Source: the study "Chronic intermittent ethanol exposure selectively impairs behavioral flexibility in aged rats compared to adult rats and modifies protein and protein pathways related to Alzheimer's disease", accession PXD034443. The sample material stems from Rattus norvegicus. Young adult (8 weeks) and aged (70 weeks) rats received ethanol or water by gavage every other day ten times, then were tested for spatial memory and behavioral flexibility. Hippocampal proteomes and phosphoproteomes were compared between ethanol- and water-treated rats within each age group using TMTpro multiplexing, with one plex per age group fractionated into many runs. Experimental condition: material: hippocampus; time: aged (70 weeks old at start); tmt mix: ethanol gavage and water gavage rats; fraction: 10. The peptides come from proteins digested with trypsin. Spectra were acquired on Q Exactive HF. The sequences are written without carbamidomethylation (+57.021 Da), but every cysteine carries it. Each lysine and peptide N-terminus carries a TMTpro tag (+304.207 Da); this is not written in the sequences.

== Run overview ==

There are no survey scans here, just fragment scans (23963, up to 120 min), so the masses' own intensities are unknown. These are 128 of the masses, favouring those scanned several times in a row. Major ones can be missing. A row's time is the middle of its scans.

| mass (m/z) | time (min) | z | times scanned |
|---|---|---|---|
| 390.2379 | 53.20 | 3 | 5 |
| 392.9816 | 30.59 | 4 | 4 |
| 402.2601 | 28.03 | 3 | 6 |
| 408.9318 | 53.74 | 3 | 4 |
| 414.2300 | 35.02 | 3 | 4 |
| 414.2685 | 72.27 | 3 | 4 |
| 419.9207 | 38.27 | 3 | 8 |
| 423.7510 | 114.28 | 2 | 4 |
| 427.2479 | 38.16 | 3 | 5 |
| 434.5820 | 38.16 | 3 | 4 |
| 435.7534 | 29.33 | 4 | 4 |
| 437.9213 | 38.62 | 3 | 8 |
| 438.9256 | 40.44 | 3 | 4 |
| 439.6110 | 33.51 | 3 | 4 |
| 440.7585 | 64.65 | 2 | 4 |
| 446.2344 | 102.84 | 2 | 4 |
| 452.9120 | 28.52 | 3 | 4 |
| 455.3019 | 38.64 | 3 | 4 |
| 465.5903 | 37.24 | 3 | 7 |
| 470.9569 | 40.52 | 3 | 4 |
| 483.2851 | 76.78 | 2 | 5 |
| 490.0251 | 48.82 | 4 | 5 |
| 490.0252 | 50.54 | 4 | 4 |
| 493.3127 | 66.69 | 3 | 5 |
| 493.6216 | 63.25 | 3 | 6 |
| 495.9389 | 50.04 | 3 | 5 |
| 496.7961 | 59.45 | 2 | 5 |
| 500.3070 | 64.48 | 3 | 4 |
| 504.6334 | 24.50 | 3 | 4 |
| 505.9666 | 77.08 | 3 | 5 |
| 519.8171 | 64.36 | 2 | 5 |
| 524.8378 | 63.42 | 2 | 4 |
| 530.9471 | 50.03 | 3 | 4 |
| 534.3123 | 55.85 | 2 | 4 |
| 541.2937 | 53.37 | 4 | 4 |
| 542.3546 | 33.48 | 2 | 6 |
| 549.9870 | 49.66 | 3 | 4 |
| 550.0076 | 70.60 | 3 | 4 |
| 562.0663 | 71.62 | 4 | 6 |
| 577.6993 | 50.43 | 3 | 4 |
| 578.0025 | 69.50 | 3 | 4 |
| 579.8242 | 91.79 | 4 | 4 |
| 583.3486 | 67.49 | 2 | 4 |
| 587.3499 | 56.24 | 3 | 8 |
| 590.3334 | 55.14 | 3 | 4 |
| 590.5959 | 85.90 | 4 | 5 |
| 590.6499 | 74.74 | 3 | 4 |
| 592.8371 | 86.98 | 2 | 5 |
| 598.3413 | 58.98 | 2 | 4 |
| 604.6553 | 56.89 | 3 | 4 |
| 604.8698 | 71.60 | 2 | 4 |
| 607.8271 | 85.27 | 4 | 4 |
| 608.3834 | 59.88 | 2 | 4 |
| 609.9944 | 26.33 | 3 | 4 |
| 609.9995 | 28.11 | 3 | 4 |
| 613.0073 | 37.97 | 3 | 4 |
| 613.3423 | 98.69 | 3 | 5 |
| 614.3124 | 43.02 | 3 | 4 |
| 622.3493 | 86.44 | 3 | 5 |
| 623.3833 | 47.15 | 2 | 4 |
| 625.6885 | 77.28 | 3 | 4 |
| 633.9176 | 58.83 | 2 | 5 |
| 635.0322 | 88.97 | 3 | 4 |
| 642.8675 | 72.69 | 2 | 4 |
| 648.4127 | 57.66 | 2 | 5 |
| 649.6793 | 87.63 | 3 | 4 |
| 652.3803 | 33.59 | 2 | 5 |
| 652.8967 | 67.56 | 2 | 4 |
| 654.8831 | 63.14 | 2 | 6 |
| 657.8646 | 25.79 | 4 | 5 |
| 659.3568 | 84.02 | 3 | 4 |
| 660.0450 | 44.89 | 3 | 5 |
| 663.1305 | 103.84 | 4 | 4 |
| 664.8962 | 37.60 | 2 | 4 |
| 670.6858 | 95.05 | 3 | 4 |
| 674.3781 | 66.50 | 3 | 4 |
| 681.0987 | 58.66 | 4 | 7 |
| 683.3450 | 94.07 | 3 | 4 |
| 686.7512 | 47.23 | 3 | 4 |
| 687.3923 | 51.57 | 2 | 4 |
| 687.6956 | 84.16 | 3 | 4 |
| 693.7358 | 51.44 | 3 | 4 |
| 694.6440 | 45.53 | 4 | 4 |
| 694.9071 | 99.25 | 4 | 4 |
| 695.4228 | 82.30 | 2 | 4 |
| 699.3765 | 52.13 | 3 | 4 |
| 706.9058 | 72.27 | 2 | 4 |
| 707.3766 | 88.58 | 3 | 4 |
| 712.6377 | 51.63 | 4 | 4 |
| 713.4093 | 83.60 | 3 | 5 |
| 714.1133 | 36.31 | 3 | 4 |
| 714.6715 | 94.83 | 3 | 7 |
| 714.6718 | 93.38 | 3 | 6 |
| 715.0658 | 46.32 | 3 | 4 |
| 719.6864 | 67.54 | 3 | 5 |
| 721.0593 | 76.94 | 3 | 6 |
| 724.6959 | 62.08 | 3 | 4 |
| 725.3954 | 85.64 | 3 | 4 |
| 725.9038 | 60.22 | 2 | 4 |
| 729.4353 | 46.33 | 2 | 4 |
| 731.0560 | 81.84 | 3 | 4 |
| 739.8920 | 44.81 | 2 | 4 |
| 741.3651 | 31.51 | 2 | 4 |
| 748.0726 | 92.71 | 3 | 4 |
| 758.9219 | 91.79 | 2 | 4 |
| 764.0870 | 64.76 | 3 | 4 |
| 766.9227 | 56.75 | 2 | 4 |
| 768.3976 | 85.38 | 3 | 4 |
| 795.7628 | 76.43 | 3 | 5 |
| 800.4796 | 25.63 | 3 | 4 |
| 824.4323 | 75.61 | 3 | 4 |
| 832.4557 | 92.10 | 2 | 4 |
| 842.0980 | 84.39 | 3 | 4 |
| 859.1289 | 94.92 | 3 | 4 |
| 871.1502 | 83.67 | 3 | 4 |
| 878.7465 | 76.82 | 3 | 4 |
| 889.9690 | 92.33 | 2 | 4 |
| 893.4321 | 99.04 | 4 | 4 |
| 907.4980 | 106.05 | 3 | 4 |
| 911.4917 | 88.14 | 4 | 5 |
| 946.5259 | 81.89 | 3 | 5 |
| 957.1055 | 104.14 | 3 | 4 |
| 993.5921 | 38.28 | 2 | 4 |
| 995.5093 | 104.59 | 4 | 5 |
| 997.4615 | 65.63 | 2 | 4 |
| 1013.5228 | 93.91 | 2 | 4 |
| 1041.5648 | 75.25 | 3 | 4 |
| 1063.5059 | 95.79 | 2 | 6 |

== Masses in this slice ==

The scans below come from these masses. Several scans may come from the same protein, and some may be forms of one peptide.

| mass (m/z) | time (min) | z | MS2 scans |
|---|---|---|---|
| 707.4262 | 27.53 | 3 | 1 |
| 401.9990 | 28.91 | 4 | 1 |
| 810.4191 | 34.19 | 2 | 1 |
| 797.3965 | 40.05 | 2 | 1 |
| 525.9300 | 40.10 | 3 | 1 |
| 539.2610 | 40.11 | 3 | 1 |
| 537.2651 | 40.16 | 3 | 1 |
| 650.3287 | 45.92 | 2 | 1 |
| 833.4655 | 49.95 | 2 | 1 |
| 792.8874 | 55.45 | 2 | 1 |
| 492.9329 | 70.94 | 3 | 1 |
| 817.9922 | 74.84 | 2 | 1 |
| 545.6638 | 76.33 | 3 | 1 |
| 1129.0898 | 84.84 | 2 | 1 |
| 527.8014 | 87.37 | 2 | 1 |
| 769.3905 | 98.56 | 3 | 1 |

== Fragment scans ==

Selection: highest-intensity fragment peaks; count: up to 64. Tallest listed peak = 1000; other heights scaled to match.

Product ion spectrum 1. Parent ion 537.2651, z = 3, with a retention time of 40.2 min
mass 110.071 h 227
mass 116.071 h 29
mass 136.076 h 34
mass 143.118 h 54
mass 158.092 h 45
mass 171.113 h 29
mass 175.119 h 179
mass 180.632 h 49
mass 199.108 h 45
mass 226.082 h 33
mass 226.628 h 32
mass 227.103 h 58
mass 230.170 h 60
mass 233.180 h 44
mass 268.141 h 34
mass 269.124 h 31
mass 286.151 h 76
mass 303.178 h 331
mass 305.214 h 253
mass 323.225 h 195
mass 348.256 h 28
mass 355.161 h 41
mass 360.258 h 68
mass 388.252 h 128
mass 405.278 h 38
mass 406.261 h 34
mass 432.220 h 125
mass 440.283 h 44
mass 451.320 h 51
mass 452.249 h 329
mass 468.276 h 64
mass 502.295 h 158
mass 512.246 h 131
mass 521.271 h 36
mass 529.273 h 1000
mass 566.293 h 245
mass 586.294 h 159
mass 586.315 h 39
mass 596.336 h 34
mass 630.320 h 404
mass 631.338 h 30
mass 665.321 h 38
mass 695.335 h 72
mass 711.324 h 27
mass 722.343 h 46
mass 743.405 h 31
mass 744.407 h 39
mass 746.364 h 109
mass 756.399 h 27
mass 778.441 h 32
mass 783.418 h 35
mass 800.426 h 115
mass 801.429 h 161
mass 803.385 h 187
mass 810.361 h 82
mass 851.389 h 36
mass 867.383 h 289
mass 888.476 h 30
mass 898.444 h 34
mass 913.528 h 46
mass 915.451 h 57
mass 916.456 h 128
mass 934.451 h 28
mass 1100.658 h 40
Proposed peptide: M(ox)NEDGLTPEQR - very high
Protein: Visinin-like protein 1 (Vsnl1, P62762)
Peak labels: 175.119 = y1; 303.178 = y2; 432.220 = y3; 529.273 = y4; 630.320 = y5; 743.405 = y6; 800.426 = y7; 915.451 = y8; 452.249 = b1; 566.293 = b2; 695.335 = b3; 810.361 = b4; 867.383 = b5; 158.092 = y1-NH3; 286.151 = y2-NH3; 512.246 = y4-NH3; 502.295 = b2-CH4SO; 631.338 = b3-CH4SO; 746.364 = b4-CH4SO; 803.385 = b5-CH4SO; 143.118 = GL-CO internal; 171.113 = GL internal; 199.108 = TP internal; 227.103 = PE internal; 355.161 = PEQ internal; 305.214 = cleaved tag

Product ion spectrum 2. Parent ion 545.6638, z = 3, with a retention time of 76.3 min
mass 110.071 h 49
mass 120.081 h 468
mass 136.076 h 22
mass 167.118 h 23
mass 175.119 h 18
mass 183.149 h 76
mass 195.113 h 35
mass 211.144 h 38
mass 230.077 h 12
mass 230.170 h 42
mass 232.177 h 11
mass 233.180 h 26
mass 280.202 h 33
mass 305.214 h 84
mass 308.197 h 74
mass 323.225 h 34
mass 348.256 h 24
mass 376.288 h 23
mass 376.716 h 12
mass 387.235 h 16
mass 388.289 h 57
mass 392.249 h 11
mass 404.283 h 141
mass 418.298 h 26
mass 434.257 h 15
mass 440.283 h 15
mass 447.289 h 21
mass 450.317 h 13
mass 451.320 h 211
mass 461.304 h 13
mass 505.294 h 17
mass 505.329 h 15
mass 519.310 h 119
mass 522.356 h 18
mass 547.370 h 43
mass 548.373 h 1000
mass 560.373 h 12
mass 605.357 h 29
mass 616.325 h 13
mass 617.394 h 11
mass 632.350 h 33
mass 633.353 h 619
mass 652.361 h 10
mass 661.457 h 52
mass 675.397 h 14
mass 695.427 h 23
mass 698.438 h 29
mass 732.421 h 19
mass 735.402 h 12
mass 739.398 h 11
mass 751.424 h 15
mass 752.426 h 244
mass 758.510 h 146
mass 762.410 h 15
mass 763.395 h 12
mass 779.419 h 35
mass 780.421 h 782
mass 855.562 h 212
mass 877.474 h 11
Proposed peptide: VN(deam)NFPPLPK - very high
Protein: Secretory carrier-associated membrane protein 5 (Scamp5, Q9JKE3)
Peak labels: 451.320 = y1; 548.373 = y2; 661.457 = y3; 758.510 = y4; 855.562 = y5; 404.283 = b1; 519.310 = b2; 633.353 = b3; 780.421 = b4; 877.474 = b5; 616.325 = b3-NH3; 762.410 = b4-H2O; 763.395 = b4-NH3; 376.288 = a1; 605.357 = a3; 752.426 = a4; 167.118 = PP-CO internal; 183.149 = PL-CO internal; 195.113 = PP internal; 211.144 = PL internal; 230.077 = N(deam)N internal; 308.197 = PPL internal; 120.081 = imm F; 305.214 = cleaved tag

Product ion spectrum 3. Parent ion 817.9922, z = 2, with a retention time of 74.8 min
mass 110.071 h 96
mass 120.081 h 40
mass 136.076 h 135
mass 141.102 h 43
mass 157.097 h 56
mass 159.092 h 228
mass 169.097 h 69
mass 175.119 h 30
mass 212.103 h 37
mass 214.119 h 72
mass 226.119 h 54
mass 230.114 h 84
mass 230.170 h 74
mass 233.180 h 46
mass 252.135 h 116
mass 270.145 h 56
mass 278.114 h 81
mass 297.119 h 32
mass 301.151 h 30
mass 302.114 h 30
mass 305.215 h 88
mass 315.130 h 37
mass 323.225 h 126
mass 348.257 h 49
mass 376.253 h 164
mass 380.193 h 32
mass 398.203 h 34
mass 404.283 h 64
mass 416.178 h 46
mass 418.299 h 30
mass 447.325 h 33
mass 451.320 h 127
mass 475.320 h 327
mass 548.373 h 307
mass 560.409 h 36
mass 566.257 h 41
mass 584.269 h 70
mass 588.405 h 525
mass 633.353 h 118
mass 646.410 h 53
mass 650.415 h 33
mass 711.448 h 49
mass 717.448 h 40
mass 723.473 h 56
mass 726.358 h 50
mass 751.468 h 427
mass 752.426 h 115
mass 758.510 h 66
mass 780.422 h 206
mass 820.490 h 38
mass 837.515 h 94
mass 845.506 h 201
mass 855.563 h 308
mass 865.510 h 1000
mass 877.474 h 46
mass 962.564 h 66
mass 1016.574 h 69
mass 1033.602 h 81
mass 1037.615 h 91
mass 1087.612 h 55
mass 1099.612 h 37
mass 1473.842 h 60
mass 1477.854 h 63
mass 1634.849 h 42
Same neutral mass as scan 2, at another charge. Shared peaks include that scan's b1, b3, b4, b5, y1, y2, y4 and y5.
Proposed peptide: VN(deam)NFPPLPK - low; or VNN(deam)FPPLPK - low
Protein: Secretory carrier-associated membrane protein 5 (Scamp5, Q9JKE3)
Peak labels (best match): 451.320 = y1; 548.373 = y2; 758.510 = y4; 855.563 = y5; 404.283 = b1; 633.353 = b3; 780.422 = b4; 877.474 = b5; 1087.612 = b7; 752.426 = a4; 120.081 = imm F; 305.215 = cleaved tag

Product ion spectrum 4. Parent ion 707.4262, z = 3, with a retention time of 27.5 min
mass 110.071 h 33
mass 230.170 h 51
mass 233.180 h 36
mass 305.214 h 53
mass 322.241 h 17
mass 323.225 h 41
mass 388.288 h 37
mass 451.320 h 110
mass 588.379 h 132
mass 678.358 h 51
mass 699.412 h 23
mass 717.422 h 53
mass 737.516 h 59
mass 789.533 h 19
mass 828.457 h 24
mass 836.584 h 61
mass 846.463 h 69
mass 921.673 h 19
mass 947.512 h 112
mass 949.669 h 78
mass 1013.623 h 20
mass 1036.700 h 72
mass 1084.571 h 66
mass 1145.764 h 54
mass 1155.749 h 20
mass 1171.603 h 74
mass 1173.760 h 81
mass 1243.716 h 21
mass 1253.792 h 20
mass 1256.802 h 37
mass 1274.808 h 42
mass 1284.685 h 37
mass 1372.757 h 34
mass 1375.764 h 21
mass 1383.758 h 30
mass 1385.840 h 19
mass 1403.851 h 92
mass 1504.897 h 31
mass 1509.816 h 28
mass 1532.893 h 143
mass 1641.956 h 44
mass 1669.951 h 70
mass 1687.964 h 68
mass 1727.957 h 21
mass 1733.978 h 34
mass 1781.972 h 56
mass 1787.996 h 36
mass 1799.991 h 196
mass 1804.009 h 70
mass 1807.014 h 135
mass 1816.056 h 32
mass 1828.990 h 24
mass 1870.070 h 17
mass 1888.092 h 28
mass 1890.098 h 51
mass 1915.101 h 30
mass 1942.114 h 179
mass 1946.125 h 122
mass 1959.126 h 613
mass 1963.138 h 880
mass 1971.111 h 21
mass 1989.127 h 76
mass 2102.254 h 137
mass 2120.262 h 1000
Proposed peptide: KVLSHTEEHK - very high
Protein: Very-long-chain (3R)-3-hydroxyacyl-CoA dehydratase (rCG_52580, A6IRH5)
Peak labels: 451.320 = y1; 588.379 = y2; 717.422 = y3; 846.463 = y4; 947.512 = y5; 1084.571 = y6; 1171.603 = y7; 1284.685 = y8; 1383.758 = y9; 737.516 = b1; 836.584 = b2; 949.669 = b3; 1036.700 = b4; 1173.760 = b5; 1274.808 = b6; 1403.851 = b7; 1532.893 = b8; 1669.951 = b9; 699.412 = y3-H2O; 828.457 = y4-H2O; 1155.749 = b5-H2O; 1256.802 = b6-H2O; 1385.840 = b7-H2O; 921.673 = a3; 1145.764 = a5; 1504.897 = a8; 1641.956 = a9; 2120.262 = prec; 110.071 = imm H; 305.214 = cleaved tag

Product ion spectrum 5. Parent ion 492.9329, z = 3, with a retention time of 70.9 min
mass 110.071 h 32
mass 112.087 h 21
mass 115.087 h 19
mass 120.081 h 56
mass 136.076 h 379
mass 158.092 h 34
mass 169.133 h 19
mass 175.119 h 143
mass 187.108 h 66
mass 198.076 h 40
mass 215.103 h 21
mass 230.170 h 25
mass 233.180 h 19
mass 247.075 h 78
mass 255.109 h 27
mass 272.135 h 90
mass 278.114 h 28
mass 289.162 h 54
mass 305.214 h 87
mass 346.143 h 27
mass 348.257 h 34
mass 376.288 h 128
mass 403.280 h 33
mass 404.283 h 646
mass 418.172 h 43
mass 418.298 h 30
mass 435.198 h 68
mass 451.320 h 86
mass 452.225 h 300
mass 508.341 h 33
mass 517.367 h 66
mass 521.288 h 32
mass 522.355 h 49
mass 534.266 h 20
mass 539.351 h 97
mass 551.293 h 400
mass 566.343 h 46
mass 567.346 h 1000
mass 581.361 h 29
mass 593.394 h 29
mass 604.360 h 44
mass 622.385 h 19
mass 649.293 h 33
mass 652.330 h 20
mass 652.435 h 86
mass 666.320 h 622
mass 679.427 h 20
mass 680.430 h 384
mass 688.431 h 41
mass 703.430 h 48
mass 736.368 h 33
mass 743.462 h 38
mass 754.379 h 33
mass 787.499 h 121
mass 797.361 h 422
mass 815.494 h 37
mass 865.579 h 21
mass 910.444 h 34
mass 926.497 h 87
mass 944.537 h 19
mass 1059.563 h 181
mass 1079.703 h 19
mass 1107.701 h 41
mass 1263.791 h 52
Proposed peptide: VYIMDVYNR - very high
Protein: Histone deacetylase 11 (Hdac11, A0ABK0KYX2)
Peak labels: 175.119 = y1; 289.162 = y2; 452.225 = y3; 551.293 = y4; 666.320 = y5; 797.361 = y6; 910.444 = y7; 404.283 = b1; 567.346 = b2; 680.430 = b3; 926.497 = b5; 158.092 = y1-NH3; 272.135 = y2-NH3; 435.198 = y3-NH3; 534.266 = y4-NH3; 649.293 = y5-NH3; 376.288 = a1; 539.351 = a2; 652.435 = a3; 187.108 = DV-CO internal; 215.103 = DV internal; 247.075 = MD internal; 278.114 = YN internal; 346.143 = MDV internal; 112.087 = imm R-NH3; 136.076 = imm Y; 305.214 = cleaved tag

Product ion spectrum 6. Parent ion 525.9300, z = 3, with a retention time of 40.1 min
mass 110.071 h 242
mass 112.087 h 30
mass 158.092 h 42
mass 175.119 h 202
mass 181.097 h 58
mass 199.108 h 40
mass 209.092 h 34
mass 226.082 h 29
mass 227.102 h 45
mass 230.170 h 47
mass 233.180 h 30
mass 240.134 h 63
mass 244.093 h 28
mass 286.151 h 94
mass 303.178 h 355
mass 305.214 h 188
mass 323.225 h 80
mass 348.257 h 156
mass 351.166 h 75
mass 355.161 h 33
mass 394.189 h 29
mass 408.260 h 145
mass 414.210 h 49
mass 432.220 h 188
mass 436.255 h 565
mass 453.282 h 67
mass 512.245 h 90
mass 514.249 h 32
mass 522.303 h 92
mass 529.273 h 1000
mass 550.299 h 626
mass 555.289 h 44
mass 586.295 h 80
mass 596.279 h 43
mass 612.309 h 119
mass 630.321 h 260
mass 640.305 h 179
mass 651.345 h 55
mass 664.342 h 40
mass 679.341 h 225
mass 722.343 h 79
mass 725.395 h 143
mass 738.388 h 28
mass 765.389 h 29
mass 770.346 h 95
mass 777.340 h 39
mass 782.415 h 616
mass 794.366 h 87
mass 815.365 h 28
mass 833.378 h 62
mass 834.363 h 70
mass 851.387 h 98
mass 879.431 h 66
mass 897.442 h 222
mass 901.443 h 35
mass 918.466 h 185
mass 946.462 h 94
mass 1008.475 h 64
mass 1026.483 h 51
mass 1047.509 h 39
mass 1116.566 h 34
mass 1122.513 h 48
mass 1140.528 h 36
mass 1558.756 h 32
Proposed peptide: no confident match

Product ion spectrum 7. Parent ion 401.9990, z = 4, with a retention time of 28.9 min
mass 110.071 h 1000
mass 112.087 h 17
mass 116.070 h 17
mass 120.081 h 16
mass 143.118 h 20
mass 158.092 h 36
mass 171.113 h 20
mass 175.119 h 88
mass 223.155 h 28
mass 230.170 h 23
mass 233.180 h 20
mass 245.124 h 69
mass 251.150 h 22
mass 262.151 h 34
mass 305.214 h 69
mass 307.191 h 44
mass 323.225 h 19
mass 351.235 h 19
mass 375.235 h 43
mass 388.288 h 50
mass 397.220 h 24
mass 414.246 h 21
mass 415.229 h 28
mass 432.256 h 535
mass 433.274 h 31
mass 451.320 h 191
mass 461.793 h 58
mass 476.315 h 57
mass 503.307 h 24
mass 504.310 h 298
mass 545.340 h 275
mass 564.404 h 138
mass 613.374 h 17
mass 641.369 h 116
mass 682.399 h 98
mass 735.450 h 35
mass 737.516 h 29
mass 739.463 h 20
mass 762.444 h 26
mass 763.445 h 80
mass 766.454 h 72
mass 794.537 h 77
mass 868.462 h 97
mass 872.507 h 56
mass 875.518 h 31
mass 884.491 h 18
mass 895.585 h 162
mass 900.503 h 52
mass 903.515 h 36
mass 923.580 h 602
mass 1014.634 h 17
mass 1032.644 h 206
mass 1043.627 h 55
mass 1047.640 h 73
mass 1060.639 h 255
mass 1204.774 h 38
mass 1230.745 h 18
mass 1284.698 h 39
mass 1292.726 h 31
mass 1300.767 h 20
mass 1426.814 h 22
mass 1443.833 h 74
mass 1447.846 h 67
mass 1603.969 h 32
Proposed peptide: KGEHLGLSR - very high
Protein: Protein ZNF365 (Znf365, Q5PQS2)
Peak labels: 175.119 = y1; 262.151 = y2; 375.235 = y3; 432.256 = y4; 545.340 = y5; 682.399 = y6; 868.462 = y8; 737.516 = b1; 794.537 = b2; 923.580 = b3; 1060.639 = b4; 1230.745 = b6; 158.092 = y1-NH3; 245.124 = y2-NH3; 414.246 = y4-H2O; 415.229 = y4-NH3; 397.220 = y7-H2O 2+; 895.585 = a3; 1032.644 = a4; 143.118 = LG-CO internal; 171.113 = LG internal; 223.155 = HL-CO internal; 251.150 = HL internal; 110.071 = imm H; 112.087 = imm R-NH3; 305.214 = cleaved tag

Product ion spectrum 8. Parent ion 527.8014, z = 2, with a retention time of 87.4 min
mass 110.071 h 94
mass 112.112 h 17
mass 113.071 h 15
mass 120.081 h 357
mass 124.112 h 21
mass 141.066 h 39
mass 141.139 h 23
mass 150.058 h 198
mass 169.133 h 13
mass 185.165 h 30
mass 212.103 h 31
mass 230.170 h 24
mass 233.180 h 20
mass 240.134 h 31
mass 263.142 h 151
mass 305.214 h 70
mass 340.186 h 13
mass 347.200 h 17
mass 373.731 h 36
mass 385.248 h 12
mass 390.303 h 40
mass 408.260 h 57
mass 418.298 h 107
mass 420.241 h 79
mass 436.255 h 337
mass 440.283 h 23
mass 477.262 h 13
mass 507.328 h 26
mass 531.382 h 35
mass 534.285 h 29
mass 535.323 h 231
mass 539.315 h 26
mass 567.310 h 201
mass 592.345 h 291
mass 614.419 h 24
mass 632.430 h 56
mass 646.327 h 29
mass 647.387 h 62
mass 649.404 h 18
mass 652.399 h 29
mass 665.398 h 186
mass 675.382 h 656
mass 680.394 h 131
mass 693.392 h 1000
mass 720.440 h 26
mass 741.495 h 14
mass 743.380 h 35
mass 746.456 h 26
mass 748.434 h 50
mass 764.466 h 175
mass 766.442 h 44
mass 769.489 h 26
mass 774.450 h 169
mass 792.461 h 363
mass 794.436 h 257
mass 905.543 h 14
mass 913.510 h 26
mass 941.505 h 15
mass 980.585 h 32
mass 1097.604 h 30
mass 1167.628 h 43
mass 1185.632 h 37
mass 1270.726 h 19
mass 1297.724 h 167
Proposed peptide: MVGTVIM - very high
Protein: Visinin-like protein 1 (Vsnl1, P62762) (or a close relative)
Peak labels: 150.058 = y1; 263.142 = y2; 436.255 = b1; 535.323 = b2; 592.345 = b3; 693.392 = b4; 792.461 = b5; 905.543 = b6; 675.382 = b4-H2O; 774.450 = b5-H2O; 408.260 = a1; 507.328 = a2; 665.398 = a4; 764.466 = a5; 305.214 = cleaved tag

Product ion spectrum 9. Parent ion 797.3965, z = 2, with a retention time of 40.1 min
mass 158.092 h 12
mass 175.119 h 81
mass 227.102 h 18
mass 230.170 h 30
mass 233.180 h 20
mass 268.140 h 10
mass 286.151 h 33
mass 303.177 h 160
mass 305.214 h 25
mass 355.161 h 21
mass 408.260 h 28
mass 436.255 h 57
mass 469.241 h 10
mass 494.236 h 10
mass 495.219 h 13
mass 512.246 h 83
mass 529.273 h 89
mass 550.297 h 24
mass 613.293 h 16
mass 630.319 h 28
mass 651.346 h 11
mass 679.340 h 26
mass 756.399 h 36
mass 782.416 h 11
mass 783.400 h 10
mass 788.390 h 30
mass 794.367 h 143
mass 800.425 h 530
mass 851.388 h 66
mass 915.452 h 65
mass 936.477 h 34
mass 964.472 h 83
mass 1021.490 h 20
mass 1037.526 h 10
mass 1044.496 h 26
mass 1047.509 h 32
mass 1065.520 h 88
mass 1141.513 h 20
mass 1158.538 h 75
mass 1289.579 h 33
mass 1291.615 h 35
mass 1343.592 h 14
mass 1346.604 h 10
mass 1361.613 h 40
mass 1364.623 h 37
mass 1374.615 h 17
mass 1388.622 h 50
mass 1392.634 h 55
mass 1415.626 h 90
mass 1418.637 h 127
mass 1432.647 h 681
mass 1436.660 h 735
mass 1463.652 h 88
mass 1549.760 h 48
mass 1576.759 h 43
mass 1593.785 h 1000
Compared with scan 1, the neutral mass is about 16.00 Da lighter. Recurring here: scan 1's y1, y2, y4, y5, y7 and y8. Shifted by that mass: that scan's b1 to 436.255, b2 to 550.297, b3 to 679.340, b4 to 794.367, b5 to 851.388.
Proposed peptide: MNEDGLTPEQR - very high
Protein: Visinin-like protein 1 (Vsnl1, P62762)
Peak labels: 175.119 = y1; 303.177 = y2; 529.273 = y4; 630.319 = y5; 800.425 = y7; 915.452 = y8; 1044.496 = y9; 1158.538 = y10; 436.255 = b1; 550.297 = b2; 679.340 = b3; 794.367 = b4; 851.388 = b5; 964.472 = b6; 1065.520 = b7; 1291.615 = b9; 158.092 = y1-NH3; 286.151 = y2-NH3; 512.246 = y4-NH3; 613.293 = y5-NH3; 782.416 = y7-H2O; 783.400 = y7-NH3; 1141.513 = y10-NH3; 1047.509 = b7-H2O; 408.260 = a1; 651.346 = a3; 936.477 = a6; 1037.526 = a7; 788.390 = prec-H2O 2+; 1593.785 = prec; 355.161 = PEQ internal; 305.214 = cleaved tag

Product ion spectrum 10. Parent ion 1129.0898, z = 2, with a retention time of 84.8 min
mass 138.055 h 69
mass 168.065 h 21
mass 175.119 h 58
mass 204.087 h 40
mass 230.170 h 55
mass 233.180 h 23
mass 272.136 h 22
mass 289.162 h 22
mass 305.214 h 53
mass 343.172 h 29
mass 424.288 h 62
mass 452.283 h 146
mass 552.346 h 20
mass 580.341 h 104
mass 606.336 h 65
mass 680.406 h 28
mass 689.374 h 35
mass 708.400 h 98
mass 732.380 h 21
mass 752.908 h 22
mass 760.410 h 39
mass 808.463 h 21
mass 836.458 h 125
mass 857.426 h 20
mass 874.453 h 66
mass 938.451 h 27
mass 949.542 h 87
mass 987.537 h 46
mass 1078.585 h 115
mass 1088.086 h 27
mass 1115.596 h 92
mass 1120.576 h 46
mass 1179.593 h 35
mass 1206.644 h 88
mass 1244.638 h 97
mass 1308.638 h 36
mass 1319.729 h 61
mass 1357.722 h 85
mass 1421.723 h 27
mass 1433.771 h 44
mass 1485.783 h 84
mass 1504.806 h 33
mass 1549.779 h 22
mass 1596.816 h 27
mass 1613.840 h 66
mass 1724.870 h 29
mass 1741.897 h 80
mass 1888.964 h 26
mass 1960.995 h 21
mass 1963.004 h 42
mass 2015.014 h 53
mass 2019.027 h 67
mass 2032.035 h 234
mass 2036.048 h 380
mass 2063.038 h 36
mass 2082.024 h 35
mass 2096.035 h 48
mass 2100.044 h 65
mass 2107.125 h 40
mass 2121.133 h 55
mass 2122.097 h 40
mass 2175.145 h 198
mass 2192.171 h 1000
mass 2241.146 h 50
Proposed peptide: FQQQLEQLNAM(ox)GFLNR - very high
Protein: Ubiquilin 2 (Ubqln2, D4AA63)
Peak labels: 175.119 = y1; 289.162 = y2; 606.336 = y5; 938.451 = y8; 1179.593 = y10; 1308.638 = y11; 1421.723 = y12; 1549.779 = y13; 452.283 = b1; 580.341 = b2; 708.400 = b3; 836.458 = b4; 949.542 = b5; 1078.585 = b6; 1206.644 = b7; 1319.729 = b8; 1433.771 = b9; 1504.806 = b10; 272.136 = y2-NH3; 689.374 = y6-CH4SO; 760.410 = y7-CH4SO; 874.453 = y8-CH4SO; 987.537 = y9-CH4SO; 1115.596 = y10-CH4SO; 1244.638 = y11-CH4SO; 1357.722 = y12-CH4SO; 1485.783 = y13-CH4SO; 1613.840 = y14-CH4SO; 1741.897 = y15-CH4SO; 424.288 = a1; 552.346 = a2; 680.406 = a3; 808.463 = a4; 1120.576 = prec-NH3 2+; 305.214 = cleaved tag

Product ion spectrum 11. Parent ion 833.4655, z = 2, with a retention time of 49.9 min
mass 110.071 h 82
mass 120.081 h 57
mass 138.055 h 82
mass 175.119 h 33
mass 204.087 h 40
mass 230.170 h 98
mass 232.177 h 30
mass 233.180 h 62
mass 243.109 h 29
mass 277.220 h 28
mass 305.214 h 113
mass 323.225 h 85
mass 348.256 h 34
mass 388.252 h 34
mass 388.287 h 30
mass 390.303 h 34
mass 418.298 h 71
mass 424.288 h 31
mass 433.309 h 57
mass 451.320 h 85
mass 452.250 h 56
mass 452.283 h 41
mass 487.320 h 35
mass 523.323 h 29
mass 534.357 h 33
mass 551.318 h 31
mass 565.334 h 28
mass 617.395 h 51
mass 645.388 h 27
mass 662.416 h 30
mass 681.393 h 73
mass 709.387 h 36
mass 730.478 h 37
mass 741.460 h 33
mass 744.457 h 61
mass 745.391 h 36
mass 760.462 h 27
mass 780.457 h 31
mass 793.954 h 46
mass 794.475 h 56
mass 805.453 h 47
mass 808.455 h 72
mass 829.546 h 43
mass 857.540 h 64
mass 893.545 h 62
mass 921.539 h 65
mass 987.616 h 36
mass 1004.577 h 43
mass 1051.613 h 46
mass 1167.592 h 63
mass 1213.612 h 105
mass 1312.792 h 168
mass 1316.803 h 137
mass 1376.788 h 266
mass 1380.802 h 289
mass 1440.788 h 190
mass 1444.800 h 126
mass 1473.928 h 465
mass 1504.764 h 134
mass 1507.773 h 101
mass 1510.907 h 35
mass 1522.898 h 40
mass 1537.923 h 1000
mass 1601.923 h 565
Proposed peptide: M(ox)VGTVIM(diox)MK - very low; or M(ox)VGTVIMM(diox)K - very low
Protein: Visinin-like protein 1 (Vsnl1, P62762), if the peptide is right
Peak labels (best match): 451.320 = y1; 745.391 = y3; 452.250 = b1; 551.318 = b2; 709.387 = b4; 808.455 = b5; 921.539 = b6; 433.309 = y1-H2O; 565.334 = y2-NH3; 487.320 = b2-CH4SO; 645.388 = b4-CH4SO; 744.457 = b5-CH4SO; 857.540 = b6-CH4SO; 523.323 = a2; 681.393 = a4; 780.457 = a5; 893.545 = a6; 305.214 = cleaved tag

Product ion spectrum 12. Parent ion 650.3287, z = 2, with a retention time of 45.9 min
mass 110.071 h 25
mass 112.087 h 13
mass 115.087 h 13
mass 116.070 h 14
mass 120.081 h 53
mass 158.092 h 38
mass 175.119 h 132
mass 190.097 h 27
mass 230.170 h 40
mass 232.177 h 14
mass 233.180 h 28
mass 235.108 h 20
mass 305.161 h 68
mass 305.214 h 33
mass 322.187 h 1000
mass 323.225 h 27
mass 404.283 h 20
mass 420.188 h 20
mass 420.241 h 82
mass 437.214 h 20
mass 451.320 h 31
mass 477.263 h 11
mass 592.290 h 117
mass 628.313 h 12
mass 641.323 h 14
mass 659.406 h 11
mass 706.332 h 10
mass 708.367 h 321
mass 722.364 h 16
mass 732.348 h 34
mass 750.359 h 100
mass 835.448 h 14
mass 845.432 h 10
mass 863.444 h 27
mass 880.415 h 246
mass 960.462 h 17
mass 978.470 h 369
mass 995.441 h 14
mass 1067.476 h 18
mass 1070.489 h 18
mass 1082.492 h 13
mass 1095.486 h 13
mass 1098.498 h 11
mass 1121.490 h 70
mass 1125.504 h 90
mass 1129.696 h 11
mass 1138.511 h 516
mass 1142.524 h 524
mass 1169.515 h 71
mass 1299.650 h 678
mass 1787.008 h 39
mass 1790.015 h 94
Proposed peptide: N(deam)GDGTIDFR - very high
Protein: Visinin-like protein 1 (Vsnl1, P62762) (or a close relative)
Peak labels: 175.119 = y1; 322.187 = y2; 437.214 = y3; 708.367 = y6; 880.415 = y8; 420.241 = b1; 477.263 = b2; 592.290 = b3; 750.359 = b5; 863.444 = b6; 978.470 = b7; 158.092 = y1-NH3; 305.161 = y2-NH3; 420.188 = y3-NH3; 732.348 = b5-H2O; 845.432 = b6-H2O; 960.462 = b7-H2O; 722.364 = a5; 835.448 = a6; 641.323 = prec-H2O 2+; 1299.650 = prec; 112.087 = imm R-NH3; 120.081 = imm F; 305.214 = cleaved tag

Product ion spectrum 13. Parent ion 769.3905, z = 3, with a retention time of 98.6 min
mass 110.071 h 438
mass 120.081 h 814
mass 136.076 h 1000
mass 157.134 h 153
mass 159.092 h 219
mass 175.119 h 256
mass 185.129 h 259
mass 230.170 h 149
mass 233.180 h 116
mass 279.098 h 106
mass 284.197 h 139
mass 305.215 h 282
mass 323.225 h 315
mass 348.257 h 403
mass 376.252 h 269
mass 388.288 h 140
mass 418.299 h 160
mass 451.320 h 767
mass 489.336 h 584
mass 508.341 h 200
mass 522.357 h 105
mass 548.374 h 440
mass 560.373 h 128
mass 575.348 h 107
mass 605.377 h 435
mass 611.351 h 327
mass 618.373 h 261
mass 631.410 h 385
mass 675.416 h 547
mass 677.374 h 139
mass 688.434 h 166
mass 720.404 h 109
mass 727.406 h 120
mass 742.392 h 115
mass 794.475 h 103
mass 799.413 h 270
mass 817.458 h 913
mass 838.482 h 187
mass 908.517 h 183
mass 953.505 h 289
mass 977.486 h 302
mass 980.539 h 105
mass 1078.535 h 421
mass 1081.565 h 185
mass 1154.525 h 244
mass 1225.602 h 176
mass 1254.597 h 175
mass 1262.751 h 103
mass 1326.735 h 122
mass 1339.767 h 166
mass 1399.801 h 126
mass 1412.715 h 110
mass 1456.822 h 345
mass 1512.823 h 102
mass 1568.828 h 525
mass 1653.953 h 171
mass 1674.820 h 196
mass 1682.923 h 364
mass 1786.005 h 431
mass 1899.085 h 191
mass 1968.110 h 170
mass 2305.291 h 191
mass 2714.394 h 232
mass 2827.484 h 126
Proposed peptide: AIWYDQFTCPDGFLLR - very high
Protein: Neuron-specific vesicular protein calcyon (Caly, P58821)
Peak labels: 175.119 = y1; 605.377 = y5; 720.404 = y6; 817.458 = y7; 977.486 = y8; 1078.535 = y9; 1225.602 = y10; 376.252 = b1; 489.336 = b2; 675.416 = b3; 838.482 = b4; 953.505 = b5; 1081.565 = b6; 348.257 = a1; 279.098 = YD internal; 120.081 = imm F; 136.076 = imm Y; 159.092 = imm W; 305.215 = cleaved tag

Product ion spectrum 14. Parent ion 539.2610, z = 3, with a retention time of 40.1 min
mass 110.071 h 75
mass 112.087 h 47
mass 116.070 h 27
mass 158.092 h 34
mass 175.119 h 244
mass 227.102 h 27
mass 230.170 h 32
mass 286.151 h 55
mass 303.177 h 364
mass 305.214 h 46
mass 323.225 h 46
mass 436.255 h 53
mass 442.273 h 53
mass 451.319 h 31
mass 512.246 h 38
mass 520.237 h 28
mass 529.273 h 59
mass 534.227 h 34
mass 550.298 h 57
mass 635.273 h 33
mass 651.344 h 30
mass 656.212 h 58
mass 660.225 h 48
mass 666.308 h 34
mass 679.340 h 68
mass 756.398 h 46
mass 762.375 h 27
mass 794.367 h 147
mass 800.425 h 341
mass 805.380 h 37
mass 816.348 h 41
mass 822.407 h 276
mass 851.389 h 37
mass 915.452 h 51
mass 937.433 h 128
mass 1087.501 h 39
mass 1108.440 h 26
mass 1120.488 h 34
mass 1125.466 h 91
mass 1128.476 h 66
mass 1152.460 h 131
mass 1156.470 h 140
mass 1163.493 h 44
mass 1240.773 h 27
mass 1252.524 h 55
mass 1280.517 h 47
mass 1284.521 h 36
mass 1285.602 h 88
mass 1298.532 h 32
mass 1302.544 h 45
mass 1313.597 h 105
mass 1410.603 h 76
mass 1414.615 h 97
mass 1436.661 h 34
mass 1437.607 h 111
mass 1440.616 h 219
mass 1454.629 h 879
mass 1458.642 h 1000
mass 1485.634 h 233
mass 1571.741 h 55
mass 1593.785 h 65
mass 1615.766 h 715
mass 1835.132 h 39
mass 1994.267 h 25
Compared with scan 9, this peptide measures about 21.98 Da heavier. The peaks in common include scan 9's b1, b2, b3, y1, y2, y4 and y7. Shifted by that mass: that scan's b4 to 816.348, b7 to 1087.501, b9 to 1313.597, y8 to 937.433.
Proposed peptide: MNEDGLTPEQR with a sodium ion in place of a proton (+21.982 Da) (unlocalised) - high
Protein: Visinin-like protein 1 (Vsnl1, P62762)
Peak labels: 175.119 = y1; 303.177 = y2; 529.273 = y4; 800.425 = y7; 937.433 = y8; 436.255 = b1; 550.298 = b2; 679.340 = b3; 816.348 = b4; 1087.501 = b7; 1313.597 = b9; 158.092 = y1-NH3; 286.151 = y2-NH3; 512.246 = y4-NH3; 1163.493 = y10-NH3; 651.344 = a3; 1285.602 = a9; 1615.766 = prec; 112.087 = imm R-NH3; 305.214 = cleaved tag

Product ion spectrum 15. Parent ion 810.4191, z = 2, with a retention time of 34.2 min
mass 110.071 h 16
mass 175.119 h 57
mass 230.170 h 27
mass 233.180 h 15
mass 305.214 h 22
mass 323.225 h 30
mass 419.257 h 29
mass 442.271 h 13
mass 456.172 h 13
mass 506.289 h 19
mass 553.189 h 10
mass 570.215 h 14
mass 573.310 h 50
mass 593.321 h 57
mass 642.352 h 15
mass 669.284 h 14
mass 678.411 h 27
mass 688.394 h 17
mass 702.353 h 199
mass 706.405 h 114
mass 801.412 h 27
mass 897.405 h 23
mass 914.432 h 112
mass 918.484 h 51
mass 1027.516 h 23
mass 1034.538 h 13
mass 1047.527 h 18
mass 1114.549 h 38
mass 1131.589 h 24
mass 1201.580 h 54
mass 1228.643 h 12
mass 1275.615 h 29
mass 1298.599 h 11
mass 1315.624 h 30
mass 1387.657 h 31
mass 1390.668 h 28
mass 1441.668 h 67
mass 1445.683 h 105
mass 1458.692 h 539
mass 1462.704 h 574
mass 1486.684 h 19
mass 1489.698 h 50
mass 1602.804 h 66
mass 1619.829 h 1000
Proposed peptide: NSSLPDENNVAR - very high
Protein: Ecotropic viral integration site 5-like (Evi5l, A0A0G2K1A4)
Peak labels: 175.119 = y1; 573.310 = y5; 702.353 = y6; 914.432 = y8; 1027.516 = y9; 1114.549 = y10; 1201.580 = y11; 419.257 = b1; 506.289 = b2; 593.321 = b3; 706.405 = b4; 918.484 = b6; 1047.527 = b7; 1275.615 = b9; 897.405 = y8-NH3; 688.394 = b4-H2O; 678.411 = a4; 801.412 = prec-H2O 2+; 1619.829 = prec; 456.172 = PDEN internal; 570.215 = PDENN internal; 669.284 = PDENNV internal; 305.214 = cleaved tag

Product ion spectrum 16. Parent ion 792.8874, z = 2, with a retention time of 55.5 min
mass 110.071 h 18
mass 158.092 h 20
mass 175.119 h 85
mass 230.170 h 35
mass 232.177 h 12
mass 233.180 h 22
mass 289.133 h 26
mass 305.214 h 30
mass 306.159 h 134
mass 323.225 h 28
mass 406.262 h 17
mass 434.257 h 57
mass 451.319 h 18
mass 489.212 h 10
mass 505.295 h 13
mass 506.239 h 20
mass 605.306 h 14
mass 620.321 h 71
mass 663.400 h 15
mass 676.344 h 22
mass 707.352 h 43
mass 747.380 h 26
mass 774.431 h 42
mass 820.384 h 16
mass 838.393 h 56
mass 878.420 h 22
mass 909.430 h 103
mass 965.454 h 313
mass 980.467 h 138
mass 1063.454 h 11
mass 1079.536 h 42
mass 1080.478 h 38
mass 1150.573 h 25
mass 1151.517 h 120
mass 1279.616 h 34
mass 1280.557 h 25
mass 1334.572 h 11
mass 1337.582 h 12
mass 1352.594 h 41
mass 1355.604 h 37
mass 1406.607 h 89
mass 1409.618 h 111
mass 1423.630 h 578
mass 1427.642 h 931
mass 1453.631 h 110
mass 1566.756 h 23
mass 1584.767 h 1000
Proposed peptide: EADSMAAVAEMR - very high
Protein: Ecotropic viral integration site 5-like (Evi5l, A0A0G2K1A4)
Peak labels: 175.119 = y1; 306.159 = y2; 506.239 = y4; 605.306 = y5; 676.344 = y6; 747.380 = y7; 878.420 = y8; 965.454 = y9; 1080.478 = y10; 1151.517 = y11; 434.257 = b1; 505.295 = b2; 620.321 = b3; 707.352 = b4; 838.393 = b5; 909.430 = b6; 980.467 = b7; 1079.536 = b8; 1150.573 = b9; 1279.616 = b10; 158.092 = y1-NH3; 289.133 = y2-NH3; 489.212 = y4-NH3; 1063.454 = y10-NH3; 820.384 = b5-H2O; 406.262 = a1; 1584.767 = prec; 305.214 = cleaved tag

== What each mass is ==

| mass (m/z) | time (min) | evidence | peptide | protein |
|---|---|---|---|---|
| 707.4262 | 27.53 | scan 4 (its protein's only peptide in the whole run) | KVLSHTEEHK | Very-long-chain (3R)-3-hydroxyacyl-CoA dehydratase (A6IRH5) (rests on one peptide) |
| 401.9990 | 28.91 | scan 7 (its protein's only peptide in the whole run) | KGEHLGLSR | Znf365 (rests on one peptide) |
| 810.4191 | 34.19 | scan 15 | NSSLPDENNVAR | Evi5l |
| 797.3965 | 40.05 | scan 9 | MNEDGLTPEQR | Vsnl1 |
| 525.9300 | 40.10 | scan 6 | unknown | - |
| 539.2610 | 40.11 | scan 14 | MNEDGLTPEQR plus a sodium ion in place of a proton (+21.982 Da), site not determined | Vsnl1 |
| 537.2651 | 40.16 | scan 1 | M(ox)NEDGLTPEQR | Vsnl1 |
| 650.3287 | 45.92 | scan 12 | N(deam)GDGTIDFR | Vsnl1 (or a close relative) |
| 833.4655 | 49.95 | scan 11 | M(ox)VGTVIM(diox)MK (only a guess) | Vsnl1, if the peptide is right |
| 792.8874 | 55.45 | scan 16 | EADSMAAVAEMR | Evi5l |
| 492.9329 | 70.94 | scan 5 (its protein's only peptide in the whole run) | VYIMDVYNR | Hdac11 (rests on one peptide) |
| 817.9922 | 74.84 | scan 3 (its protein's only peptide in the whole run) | VN(deam)NFPPLPK (site uncertain) | Scamp5 (rests on one peptide) |
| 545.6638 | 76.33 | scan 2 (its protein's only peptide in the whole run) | VN(deam)NFPPLPK | Scamp5 (rests on one peptide) |
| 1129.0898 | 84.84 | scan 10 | FQQQLEQLNAM(ox)GFLNR | Ubqln2 |
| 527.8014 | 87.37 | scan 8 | MVGTVIM | Vsnl1 (or a close relative) |
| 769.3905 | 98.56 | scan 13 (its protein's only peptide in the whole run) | AIWYDQFTCPDGFLLR | Caly (rests on one peptide) |

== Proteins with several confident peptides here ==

- Scans 1, 8, 9, 12 and 14: 3 peptides of Visinin-like protein 1 (Vsnl1, P62762). These scans cover residues 75-83, 131-137 and 140-150 of its 191 residues. 2 of the peptides could also come from a close relative. Scan 11 may belong here too.
- Scans 15 and 16: 2 peptides of Ecotropic viral integration site 5-like (Evi5l, A0A0G2K1A4). These scans cover residues 508-519 and 666-677 of its 815 residues.